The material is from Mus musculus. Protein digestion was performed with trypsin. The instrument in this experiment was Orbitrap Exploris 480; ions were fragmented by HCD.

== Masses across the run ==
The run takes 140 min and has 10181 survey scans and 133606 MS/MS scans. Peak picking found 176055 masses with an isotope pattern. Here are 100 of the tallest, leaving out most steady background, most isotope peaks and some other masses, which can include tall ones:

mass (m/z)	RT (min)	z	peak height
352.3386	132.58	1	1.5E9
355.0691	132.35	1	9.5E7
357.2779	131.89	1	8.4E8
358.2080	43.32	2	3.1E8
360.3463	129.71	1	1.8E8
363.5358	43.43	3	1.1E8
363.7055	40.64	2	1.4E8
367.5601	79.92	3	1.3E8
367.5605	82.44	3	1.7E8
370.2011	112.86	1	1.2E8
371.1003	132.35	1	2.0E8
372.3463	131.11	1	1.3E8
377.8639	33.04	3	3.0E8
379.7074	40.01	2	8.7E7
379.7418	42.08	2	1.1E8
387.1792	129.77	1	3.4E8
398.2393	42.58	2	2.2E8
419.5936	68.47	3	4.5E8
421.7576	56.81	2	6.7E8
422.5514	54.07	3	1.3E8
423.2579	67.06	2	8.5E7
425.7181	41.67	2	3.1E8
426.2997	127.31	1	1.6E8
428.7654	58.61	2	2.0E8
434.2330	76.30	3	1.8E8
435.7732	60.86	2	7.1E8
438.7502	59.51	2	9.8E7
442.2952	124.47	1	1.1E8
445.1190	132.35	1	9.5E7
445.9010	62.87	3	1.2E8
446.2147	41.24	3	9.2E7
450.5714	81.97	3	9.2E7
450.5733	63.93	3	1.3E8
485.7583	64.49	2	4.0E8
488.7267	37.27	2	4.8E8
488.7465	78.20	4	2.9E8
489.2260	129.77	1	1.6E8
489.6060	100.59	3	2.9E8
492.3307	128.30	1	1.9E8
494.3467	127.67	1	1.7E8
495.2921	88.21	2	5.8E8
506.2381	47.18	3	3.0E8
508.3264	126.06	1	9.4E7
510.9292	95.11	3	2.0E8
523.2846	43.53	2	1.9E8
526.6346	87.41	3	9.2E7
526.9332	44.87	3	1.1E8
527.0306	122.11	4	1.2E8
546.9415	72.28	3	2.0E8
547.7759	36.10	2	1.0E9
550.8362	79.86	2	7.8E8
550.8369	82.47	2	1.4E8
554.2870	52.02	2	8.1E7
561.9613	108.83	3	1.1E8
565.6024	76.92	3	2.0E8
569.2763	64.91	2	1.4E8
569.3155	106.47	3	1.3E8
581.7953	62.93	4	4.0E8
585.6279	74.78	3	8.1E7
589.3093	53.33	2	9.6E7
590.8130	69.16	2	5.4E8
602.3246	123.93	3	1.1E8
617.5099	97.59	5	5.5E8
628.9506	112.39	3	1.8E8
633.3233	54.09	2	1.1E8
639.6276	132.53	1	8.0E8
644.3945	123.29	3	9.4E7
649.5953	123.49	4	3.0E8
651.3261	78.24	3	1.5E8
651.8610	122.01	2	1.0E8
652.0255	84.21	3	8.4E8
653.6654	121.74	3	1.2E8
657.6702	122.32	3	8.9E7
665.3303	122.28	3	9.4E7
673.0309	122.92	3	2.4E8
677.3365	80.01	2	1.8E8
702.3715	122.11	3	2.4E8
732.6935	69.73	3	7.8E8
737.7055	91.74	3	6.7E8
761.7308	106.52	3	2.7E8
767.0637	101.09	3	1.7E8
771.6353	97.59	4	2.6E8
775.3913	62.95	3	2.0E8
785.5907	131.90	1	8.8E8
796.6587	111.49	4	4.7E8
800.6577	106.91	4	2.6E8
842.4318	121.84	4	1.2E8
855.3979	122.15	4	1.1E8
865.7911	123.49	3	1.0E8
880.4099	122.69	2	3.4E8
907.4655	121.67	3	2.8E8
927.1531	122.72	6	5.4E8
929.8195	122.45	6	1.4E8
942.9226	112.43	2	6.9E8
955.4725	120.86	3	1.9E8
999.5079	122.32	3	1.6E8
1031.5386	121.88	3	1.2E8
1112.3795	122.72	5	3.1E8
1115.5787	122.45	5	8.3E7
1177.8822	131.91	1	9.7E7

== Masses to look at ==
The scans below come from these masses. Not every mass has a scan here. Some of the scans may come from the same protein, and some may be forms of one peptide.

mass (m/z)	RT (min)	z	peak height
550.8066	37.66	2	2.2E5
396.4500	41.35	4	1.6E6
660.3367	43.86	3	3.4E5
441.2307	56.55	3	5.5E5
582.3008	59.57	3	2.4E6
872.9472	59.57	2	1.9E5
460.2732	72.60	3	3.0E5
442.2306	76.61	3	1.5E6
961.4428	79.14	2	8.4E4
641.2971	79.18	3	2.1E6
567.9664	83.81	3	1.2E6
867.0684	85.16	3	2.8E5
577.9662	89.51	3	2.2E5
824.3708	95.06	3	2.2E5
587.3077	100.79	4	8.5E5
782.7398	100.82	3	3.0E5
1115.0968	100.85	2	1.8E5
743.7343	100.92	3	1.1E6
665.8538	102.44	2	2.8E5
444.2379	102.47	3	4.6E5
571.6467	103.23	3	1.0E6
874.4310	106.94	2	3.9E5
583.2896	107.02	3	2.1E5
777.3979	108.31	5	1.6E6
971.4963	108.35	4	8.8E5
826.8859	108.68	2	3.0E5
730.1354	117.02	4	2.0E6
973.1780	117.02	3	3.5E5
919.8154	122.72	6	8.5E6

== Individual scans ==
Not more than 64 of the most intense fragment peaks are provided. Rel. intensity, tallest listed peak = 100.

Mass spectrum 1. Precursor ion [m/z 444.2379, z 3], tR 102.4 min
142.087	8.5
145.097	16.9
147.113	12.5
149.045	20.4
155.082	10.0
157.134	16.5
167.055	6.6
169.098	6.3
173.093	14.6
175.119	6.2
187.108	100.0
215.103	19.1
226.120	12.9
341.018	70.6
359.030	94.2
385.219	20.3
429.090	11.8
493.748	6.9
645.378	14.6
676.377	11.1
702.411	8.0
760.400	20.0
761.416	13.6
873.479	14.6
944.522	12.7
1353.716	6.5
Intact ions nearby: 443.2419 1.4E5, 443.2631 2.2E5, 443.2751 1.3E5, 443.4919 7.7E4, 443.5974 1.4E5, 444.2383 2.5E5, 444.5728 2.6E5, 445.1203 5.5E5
Best match: DVATALDFLHTK (very high, 99%)
What each peak is: y1 at 147.113 | a2 at 187.108 | b2 at 215.103 | y3 at 385.219 | y5 at 645.378 | y6 at 760.400 | y7 at 873.479 | y8 at 944.522

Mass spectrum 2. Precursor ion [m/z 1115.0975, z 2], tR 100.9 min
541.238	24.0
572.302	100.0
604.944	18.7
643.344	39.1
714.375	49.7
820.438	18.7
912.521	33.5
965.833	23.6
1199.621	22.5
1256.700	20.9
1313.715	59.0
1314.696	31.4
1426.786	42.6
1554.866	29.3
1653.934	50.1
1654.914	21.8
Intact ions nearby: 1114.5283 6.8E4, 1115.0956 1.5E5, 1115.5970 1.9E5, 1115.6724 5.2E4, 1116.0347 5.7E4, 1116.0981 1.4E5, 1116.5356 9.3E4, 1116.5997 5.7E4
Best match: GFGQSVVQLGGTSVVVAAPQEAK (high, 90%)
What each peak is: y5 at 572.302 | y6 at 643.344 | y7 at 714.375 | y9 at 912.521 | y13 at 1256.700 | y14 at 1313.715 | y15 at 1426.786 | y16 at 1554.866 | y17 at 1653.934

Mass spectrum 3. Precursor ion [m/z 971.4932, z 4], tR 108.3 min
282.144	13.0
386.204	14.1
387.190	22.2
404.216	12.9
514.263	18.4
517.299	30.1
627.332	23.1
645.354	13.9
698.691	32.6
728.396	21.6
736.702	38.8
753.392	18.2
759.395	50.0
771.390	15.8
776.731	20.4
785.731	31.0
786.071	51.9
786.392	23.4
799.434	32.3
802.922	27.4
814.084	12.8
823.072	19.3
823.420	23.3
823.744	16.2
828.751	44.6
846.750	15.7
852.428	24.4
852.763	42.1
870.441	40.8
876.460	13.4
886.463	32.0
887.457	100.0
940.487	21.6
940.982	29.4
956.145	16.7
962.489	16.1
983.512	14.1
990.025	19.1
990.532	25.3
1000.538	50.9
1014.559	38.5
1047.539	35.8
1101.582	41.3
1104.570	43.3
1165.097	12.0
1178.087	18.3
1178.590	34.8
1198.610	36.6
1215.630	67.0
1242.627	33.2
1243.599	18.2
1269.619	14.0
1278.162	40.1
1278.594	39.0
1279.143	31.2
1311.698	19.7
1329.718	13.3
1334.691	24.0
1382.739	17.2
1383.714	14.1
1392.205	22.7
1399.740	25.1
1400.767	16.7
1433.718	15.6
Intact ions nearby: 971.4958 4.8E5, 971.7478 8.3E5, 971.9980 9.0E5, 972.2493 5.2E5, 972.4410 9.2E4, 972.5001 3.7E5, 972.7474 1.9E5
Best match: RELDTIASKPAGEHVFQVDNFEALNTIQNQLQEK (very high, 99%)
What each peak is: y3-H2O at 386.204 | y3-NH3 at 387.190 | y3 at 404.216 | b4 at 514.263 | y4 at 517.299 | b17 3+ at 627.332 | y5 at 645.354 | b19 3+ at 698.691 | b6 at 728.396 | b20 3+ at 736.702 | b14 2+ at 753.392 | y6 at 759.395 | b21 3+ at 785.731 | b21 3+ isotope at 786.071 | b7 at 799.434 | b15 2+ at 802.922 | b22 3+ at 828.751 | b23 3+ at 852.428 | b23 3+ isotope at 852.763 | y7-NH3 at 870.441 | b16 2+ at 876.460 | b8 at 886.463 | y7 at 887.457 | b17 2+ at 940.487 | b17 2+ isotope at 940.982 | y8-NH3 at 983.512 | b18 2+ at 990.025 | b18 2+ isotope at 990.532 | y8 at 1000.538 | b9 at 1014.559 | b19 2+ at 1047.539 | y9 at 1101.582 | b20 2+ at 1104.570 | b21 2+ at 1178.087 | b21 2+ isotope at 1178.590 | y10-NH3 at 1198.610 | y10 at 1215.630 | b22 2+ at 1242.627 | b23-NH3 2+ at 1269.619 | y11-NH3 at 1311.698 | b24 2+ at 1334.691 | y12-NH3 at 1382.739 | y12 at 1399.740 | b26-NH3 2+ at 1433.718

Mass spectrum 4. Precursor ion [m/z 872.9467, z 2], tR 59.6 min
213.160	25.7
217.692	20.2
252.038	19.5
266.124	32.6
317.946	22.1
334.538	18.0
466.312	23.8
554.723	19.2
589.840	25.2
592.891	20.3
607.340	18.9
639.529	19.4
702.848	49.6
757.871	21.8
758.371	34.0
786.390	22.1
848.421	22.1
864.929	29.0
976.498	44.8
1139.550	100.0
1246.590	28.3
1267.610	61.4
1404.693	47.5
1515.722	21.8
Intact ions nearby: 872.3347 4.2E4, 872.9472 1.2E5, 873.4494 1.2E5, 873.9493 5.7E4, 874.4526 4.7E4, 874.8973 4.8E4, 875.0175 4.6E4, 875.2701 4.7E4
Best match: VIQHQYQFNNLGQR (high, 90%)
What each peak is: b2 at 213.160 | QH internal at 266.124 | y11 2+ at 702.848 | y12-NH3 2+ at 758.371 | y7 at 848.421 | y8 at 976.498 | y9 at 1139.550 | y10 at 1267.610 | y11 at 1404.693 | y12-NH3 at 1515.722

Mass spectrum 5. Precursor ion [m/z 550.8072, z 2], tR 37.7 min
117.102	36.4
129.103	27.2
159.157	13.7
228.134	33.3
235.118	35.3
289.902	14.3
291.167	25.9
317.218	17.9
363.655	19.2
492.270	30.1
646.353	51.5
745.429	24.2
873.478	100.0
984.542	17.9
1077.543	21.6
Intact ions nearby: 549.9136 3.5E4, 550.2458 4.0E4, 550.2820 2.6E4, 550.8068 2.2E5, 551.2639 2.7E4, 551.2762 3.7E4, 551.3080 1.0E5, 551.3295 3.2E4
Best match: VQGAVNLQSGK (high, 90%)
What each peak is: y1-H2O at 129.103 | b2 at 228.134 | y3 at 291.167 | y10-H2O 2+ at 492.270 | y6 at 646.353 | y7 at 745.429 | y9 at 873.478

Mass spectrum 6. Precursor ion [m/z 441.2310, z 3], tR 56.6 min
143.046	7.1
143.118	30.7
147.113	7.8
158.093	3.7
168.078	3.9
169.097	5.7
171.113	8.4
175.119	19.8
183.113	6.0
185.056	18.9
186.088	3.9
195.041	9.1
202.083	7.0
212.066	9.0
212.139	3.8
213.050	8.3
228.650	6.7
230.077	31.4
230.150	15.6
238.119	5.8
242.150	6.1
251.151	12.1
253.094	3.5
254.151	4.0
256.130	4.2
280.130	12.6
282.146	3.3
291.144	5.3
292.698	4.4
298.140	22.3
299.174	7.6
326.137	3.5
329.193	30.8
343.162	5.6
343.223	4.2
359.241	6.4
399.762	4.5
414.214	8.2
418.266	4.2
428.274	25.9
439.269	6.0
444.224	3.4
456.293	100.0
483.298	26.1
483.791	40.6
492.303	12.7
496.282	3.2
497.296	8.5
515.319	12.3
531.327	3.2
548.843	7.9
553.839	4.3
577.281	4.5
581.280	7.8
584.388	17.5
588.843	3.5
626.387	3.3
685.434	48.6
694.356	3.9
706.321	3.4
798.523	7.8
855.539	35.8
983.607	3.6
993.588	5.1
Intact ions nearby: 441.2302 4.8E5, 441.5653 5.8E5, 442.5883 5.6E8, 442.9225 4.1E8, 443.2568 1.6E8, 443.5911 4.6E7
Best match: LHYYETPTGIK (high, 90%)
What each peak is: y1 at 147.113 | b2 at 251.151 | b3 at 414.214 | y4 at 418.266 | y5 at 515.319 | b4 at 577.281 | b5 at 706.321
Likely co-fragmented peptide: GIVKDIIHDPGR/3 at m/z 440.58, with b2 at 171.113 | y1 at 175.119 | y3 at 329.193 | y4 at 444.224 | y5 at 581.280 | b6 at 626.387

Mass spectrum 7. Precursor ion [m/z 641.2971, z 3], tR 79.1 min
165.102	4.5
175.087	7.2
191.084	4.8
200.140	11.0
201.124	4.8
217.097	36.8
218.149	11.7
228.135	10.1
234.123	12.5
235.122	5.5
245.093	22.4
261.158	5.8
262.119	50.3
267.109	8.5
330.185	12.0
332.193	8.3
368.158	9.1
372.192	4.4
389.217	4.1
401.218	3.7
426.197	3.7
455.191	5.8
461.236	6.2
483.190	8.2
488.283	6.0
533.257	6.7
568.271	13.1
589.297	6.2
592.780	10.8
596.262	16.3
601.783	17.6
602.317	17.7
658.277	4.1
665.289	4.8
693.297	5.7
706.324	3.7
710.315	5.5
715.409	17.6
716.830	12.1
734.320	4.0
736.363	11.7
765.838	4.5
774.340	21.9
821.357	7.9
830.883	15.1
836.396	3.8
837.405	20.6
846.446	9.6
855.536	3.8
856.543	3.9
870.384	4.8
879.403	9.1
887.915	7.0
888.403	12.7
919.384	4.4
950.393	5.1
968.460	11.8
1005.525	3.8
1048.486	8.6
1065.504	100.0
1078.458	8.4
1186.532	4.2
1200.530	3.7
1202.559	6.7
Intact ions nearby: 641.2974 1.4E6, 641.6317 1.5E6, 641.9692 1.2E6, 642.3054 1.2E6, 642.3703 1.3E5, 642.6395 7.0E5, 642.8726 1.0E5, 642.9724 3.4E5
Best match: FNLDTEHPMTFQENAK (very high, 99%)
What each peak is: y2-H2O at 200.140 | y2-NH3 at 201.124 | y2 at 218.149 | NL internal at 228.135 | a2 at 234.123 | b2-NH3 at 245.093 | b2 at 262.119 | EH internal at 267.109 | y3 at 332.193 | TEH internal at 368.158 | y4 at 461.236 | y9 2+ at 533.257 | y5 at 589.297 | y10-H2O 2+ at 592.780 | y10 2+ at 601.783 | y12 2+ at 716.830 | PMTFQE internal at 734.320 | y6 at 736.363 | y13-NH3 2+ at 765.838 | y13 2+ at 774.340 | y14 2+ at 830.883 | y7 at 837.405 | y15-NH3 2+ at 879.403 | y15 2+ at 887.915 | b15 2+ at 888.403 | y8 at 968.460 | y9-NH3 at 1048.486 | y9 at 1065.504 | b10 at 1186.532 | y10 at 1202.559

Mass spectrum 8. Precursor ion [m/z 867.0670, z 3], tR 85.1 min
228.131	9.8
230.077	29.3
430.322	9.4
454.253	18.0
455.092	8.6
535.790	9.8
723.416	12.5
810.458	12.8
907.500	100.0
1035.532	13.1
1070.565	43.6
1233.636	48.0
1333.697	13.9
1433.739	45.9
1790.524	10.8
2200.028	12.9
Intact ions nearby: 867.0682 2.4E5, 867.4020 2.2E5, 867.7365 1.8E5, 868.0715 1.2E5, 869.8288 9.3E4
Best match: NDGEDSYGTQVTVYYPSGLSYRK (high, 90%)
What each peak is: b2 at 230.077 | y8 2+ at 454.253 | y9 2+ at 535.790 | y6 at 723.416 | y7 at 810.458 | y8 at 907.500 | y9 at 1070.565 | y10 at 1233.636 | y12 at 1433.739

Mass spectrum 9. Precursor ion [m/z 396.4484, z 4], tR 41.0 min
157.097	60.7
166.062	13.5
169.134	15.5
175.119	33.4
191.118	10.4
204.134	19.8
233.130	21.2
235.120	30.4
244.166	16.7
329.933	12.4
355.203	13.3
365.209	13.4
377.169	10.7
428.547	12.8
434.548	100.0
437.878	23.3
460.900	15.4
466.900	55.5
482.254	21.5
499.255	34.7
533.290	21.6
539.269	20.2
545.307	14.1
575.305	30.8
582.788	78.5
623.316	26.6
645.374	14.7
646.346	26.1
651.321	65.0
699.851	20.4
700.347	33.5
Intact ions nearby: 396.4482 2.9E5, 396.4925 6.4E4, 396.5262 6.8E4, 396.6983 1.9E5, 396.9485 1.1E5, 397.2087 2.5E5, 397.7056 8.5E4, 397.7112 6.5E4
Best match: SPPHSNFRDQLER (very high, 99%)
What each peak is: a2 at 157.097 | y1 at 175.119 | PH internal at 235.120 | y10 3+ at 434.548 | y11 3+ at 466.900 | y7 2+ at 482.254 | y12 3+ at 499.255 | y8 2+ at 539.269 | y4 at 545.307 | y9 2+ at 582.788 | y10 2+ at 651.321 | y11 2+ at 699.851 | y11 2+ isotope at 700.347

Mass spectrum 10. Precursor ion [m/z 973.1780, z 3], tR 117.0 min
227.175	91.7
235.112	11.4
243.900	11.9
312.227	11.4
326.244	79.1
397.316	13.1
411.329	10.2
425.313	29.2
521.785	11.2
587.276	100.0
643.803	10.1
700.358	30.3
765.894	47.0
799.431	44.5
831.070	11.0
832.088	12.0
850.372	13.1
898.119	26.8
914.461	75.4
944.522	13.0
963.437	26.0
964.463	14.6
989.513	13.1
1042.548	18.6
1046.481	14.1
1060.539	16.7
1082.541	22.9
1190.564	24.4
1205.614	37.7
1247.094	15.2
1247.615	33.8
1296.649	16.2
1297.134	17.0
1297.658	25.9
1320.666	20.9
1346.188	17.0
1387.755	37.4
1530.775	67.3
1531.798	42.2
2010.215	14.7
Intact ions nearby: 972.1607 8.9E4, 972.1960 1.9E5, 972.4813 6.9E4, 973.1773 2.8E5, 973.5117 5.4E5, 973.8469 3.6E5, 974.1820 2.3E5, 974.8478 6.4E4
Best match: ILVVITDGEKFGDPLDYKDVIPEADR (very high, 99%)
What each peak is: b2 at 227.175 | LVV internal at 312.227 | b3 at 326.244 | a4 at 397.316 | b4 at 425.313 | y9 2+ at 521.785 | y5 at 587.276 | y6 at 700.358 | y13 2+ at 765.894 | y7 at 799.431 | y8 at 914.461 | y17 2+ at 989.513 | y9 at 1042.548 | y19 2+ at 1082.541 | y21 2+ at 1190.564 | y10 at 1205.614 | y22 2+ at 1247.094 | y23 2+ at 1296.649 | y11 at 1320.666 | y24 2+ at 1346.188 | b13 at 1387.755 | y13 at 1530.775

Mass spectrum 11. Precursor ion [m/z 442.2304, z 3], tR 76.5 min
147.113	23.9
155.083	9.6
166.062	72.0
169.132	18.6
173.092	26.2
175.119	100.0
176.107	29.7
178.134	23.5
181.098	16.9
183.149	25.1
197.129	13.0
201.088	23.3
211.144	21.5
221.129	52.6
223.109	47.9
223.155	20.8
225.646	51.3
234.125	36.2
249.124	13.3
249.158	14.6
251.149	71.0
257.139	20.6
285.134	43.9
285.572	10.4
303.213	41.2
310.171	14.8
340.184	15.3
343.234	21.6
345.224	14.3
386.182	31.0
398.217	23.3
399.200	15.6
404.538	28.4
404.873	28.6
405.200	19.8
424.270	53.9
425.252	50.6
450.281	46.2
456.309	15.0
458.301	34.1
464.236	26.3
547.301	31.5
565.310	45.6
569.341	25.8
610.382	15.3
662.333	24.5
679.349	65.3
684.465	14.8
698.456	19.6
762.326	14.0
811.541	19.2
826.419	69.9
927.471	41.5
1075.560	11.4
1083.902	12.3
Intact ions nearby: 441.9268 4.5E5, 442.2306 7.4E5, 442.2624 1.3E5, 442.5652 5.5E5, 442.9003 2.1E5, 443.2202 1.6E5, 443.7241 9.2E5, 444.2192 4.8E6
Best match: IHFTFNDFKR (very high, 99%)
What each peak is: y1 at 175.119 | FT-CO internal at 221.129 | a2 at 223.155 | y3 2+ at 225.646 | FT internal at 249.124 | b2 at 251.149 | HF-CO internal at 257.139 | HF internal at 285.134 | y2 at 303.213 | y5 2+ at 340.184 | HFT internal at 386.182 | b3 at 398.217 | y9 3+ at 404.538 | y9 3+ isotope at 404.873 | y6-NH3 2+ at 405.200 | y3 at 450.281 | y7 2+ at 464.236 | y4-H2O at 547.301 | y4 at 565.310 | y5-NH3 at 662.333 | y5 at 679.349 | y6 at 826.419 | y7 at 927.471

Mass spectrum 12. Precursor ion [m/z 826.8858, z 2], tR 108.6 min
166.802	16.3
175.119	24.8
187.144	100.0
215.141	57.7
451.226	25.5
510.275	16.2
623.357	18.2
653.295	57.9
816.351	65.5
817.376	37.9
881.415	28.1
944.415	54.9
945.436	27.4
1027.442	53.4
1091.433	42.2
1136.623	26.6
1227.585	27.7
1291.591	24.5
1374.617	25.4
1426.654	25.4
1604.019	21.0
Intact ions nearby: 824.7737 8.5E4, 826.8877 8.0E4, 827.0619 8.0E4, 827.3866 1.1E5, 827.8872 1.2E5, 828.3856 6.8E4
Best match: TLFSLM(+15.99)QYSDEFR (very high, 99%)
What each peak is: y1 at 175.119 | a2 at 187.144 | b2 at 215.141 | y3 at 451.226 | y5 at 653.295 | y6 at 816.351 | y7 at 944.415 | y8-CH4SO at 1027.442 | y8 at 1091.433

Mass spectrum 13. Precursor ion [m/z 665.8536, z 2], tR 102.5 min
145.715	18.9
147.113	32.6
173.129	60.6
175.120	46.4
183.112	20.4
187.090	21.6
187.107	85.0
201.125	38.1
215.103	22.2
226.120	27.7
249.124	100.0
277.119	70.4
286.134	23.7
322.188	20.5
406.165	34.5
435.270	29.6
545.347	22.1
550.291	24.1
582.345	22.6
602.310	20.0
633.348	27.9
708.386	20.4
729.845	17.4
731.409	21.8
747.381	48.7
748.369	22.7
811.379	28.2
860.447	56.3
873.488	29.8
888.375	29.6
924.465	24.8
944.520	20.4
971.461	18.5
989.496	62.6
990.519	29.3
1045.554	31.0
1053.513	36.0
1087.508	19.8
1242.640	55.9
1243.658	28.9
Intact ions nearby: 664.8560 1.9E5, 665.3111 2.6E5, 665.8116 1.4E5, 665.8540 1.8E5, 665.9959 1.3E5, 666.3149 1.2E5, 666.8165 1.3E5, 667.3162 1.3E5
The same neutral mass as scan 1, in a different charge state and at about the same time. Recurring here: that scan's b2, y1, y7 and y8.
Best match: DVATALDFLHTK (high, 90%)
What each peak is: y1 at 147.113 | a2 at 187.107 | b2 at 215.103 | b3 at 286.134 | y10-NH3 2+ at 550.291 | y7 at 873.488 | y8 at 944.520 | y9 at 1045.554

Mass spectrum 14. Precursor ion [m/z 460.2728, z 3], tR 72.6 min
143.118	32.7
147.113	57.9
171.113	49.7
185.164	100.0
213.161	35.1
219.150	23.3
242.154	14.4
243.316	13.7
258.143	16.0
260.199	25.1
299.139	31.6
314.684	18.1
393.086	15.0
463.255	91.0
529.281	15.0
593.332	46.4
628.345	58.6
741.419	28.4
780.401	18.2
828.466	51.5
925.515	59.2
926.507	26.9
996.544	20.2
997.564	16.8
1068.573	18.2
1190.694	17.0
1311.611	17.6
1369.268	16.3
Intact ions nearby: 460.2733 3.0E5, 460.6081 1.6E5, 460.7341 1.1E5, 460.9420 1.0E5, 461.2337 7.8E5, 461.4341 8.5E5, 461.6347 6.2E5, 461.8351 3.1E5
Best match: VIVAAPSLGLSHSK (very high, 99%)
What each peak is: VA-CO internal at 143.118 | y1 at 147.113 | VA internal at 171.113 | a2 at 185.164 | b2 at 213.161 | y9 2+ at 463.255 | y6 at 628.345 | y7 at 741.419 | y8 at 828.466 | y9 at 925.515 | y10 at 996.544

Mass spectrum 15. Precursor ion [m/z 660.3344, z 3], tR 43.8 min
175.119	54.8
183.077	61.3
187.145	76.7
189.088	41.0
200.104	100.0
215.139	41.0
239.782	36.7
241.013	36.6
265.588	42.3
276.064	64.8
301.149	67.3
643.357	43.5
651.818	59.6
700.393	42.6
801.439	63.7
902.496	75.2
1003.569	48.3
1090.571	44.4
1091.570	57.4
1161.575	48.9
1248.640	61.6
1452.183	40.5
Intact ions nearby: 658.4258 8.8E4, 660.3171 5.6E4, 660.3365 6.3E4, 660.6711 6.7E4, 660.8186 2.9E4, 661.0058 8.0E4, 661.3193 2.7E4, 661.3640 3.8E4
Best match: unidentified

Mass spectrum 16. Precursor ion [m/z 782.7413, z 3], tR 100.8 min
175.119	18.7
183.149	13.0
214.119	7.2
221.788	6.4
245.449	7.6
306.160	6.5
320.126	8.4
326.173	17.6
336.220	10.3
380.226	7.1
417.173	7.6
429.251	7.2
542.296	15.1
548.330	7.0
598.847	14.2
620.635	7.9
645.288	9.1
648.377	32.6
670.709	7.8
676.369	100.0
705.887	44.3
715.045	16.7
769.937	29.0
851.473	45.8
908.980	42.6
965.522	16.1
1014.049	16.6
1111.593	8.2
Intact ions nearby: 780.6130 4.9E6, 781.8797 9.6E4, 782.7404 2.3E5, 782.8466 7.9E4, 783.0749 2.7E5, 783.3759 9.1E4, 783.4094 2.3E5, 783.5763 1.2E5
Best match: FGDPLDYKDVIPEADRAGVIR (very high, 99%)
What each peak is: y1 at 175.119 | b3 at 320.126 | DPL internal at 326.173 | y6 2+ at 336.220 | b4 at 417.173 | y8 2+ at 429.251 | y10 2+ at 542.296 | y11 2+ at 598.847 | b6 at 645.288 | y12 2+ at 648.377 | y18 3+ at 676.369 | y13 2+ at 705.887 | y14 2+ at 769.937 | y15 2+ at 851.473 | y16 2+ at 908.980 | y17 2+ at 965.522 | y18 2+ at 1014.049

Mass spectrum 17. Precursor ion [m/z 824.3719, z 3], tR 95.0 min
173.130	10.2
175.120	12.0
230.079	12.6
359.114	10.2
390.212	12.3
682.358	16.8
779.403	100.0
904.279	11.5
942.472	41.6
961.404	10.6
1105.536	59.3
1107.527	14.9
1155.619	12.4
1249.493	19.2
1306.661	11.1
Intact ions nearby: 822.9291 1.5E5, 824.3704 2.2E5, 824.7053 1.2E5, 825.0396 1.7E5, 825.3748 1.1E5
Relative to scan 8, the neutral mass is about 128.09 Da lighter. Shared peaks include scan 8's b2. Shifted by that mass, divided by the ion's charge: that scan's y7 to 682.358 (y6 here), y8 to 779.403 (y7 here), y8 2+ to 390.212 (y7 2+ here), y9 to 942.472 (y8 here), y10 to 1105.536 (y9 here).
Best match: NDGEDSYGTQVTVYYPSGLSYR (high, 90%)
What each peak is: y1 at 175.120 | b2 at 230.079 | y7 2+ at 390.212 | y6 at 682.358 | y7 at 779.403 | y8 at 942.472 | y9 at 1105.536 | b12-H2O at 1249.493

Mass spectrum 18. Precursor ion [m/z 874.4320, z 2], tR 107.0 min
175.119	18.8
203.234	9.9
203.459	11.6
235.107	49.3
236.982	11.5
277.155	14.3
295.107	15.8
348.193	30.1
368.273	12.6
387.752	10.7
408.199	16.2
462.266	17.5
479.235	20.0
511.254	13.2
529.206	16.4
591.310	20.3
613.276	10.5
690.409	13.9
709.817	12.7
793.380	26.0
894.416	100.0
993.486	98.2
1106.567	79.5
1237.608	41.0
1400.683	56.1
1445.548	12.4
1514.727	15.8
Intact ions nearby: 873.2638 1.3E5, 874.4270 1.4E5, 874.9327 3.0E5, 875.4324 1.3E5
Best match: YAIYMIVTSDESSIR (very high, 99%)
What each peak is: y1 at 175.119 | b2 at 235.107 | IY internal at 277.155 | b3 at 348.193 | y4 at 462.266 | AIYM internal at 479.235 | b4 at 511.254 | y5 at 591.310 | y8 at 894.416 | y9 at 993.486 | y10 at 1106.567 | y11 at 1237.608 | y12 at 1400.683

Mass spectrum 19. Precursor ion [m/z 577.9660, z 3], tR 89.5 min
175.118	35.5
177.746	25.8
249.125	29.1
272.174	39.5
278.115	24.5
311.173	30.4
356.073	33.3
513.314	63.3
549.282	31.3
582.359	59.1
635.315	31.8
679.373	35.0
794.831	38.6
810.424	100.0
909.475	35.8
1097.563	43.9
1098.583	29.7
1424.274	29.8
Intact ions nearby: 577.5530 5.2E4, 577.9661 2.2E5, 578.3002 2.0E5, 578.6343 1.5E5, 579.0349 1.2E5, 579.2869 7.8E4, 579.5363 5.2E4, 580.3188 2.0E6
Best match: MKEFVSTVMEQFKK (high, 90%)
What each peak is: y9 2+ at 549.282 | b5 at 635.315 | y5 at 679.373 | y6 at 810.424 | y7 at 909.475 | y9 at 1097.563

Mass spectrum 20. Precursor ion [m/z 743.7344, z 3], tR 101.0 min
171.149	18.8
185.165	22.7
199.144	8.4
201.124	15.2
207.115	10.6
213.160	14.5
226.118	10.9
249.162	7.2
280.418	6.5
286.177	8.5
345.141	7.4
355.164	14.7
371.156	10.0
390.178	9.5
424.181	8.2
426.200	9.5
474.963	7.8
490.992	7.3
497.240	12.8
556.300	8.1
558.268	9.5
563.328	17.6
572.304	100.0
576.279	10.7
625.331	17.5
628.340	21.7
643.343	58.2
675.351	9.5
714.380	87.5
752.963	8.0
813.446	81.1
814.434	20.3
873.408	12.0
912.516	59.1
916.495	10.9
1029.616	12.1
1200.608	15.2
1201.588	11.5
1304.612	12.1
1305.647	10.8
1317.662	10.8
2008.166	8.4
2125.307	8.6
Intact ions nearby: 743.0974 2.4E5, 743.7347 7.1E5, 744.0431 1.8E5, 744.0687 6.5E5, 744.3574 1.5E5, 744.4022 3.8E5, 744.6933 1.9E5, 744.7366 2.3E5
The same neutral mass as scan 2, in a different charge state and at about the same time. Recurring here: that scan's y5, y6, y7 and y9.
Best match: GFGQSVVQLGGTSVVVAAPQEAK (high, 90%)
What each peak is: VV-CO internal at 171.149 | VV internal at 199.144 | y2-NH3 at 201.124 | PQ internal at 226.118 | SVV internal at 286.177 | PQE internal at 355.164 | b4 at 390.178 | APQE internal at 426.200 | b6-H2O at 558.268 | y5 at 572.304 | b6 at 576.279 | y6-H2O at 625.331 | y6 at 643.343 | b7 at 675.351 | y7 at 714.380 | y8 at 813.446 | y9 at 912.516 | b9 at 916.495 | b13-H2O at 1200.608 | b13-NH3 at 1201.588

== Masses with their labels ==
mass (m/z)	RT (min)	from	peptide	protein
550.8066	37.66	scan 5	VQGAVNLQSGK	Mknk1
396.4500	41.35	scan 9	SPPHSNFRDQLER	Itgam
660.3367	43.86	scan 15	no label	-
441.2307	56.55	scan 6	LHYYETPTGIK	Trappc1
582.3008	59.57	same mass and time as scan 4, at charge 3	VIQHQYQFNNLGQR	Itgam
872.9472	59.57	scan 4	VIQHQYQFNNLGQR	Itgam
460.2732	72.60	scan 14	VIVAAPSLGLSHSK	Hps6
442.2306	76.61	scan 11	IHFTFNDFKR	Itgam
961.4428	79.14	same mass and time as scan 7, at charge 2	FNLDTEHPMTFQENAK	Itgam
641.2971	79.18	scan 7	FNLDTEHPMTFQENAK	Itgam
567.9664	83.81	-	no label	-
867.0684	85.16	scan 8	NDGEDSYGTQVTVYYPSGLSYRK	Itgam
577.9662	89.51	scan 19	MKEFVSTVMEQFKK	Itgam
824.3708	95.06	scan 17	NDGEDSYGTQVTVYYPSGLSYR	Itgam
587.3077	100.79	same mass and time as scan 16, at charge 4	FGDPLDYKDVIPEADRAGVIR	Itgam
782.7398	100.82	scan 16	FGDPLDYKDVIPEADRAGVIR	Itgam
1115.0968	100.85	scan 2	GFGQSVVQLGGTSVVVAAPQEAK	a variant or close relative of Itgam
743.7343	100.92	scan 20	GFGQSVVQLGGTSVVVAAPQEAK	a variant or close relative of Itgam
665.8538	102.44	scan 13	DVATALDFLHTK	Mknk1
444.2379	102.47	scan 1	DVATALDFLHTK	Mknk1
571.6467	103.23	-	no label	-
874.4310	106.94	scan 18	YAIYMIVTSDESSIR	Itgam
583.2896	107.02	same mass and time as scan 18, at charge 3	YAIYMIVTSDESSIR	Itgam
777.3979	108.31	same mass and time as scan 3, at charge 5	RELDTIASKPAGEHVFQVDNFEALNTIQNQLQEK	Itgam
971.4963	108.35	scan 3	RELDTIASKPAGEHVFQVDNFEALNTIQNQLQEK	Itgam
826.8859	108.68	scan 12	TLFSLM(+15.99)QYSDEFR	Itgam
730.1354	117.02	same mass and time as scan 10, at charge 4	ILVVITDGEKFGDPLDYKDVIPEADR	Itgam
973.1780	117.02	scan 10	ILVVITDGEKFGDPLDYKDVIPEADR	Itgam
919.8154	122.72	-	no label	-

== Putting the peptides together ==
- Scans 1, 5 and 13: 2 peptides of MAP kinase-interacting serine/threonine-protein kinase 1 (Mknk1, O08605). These scans cover residues 63-73 and 153-164 of its 427 residues.
- Scans 2, 3, 4, 7, 8, 9, 10, 11, 12, 16, 17, 18, 19 and 20: 13 peptides of Integrin alpha-M (Itgam, P05555) or of its close relatives.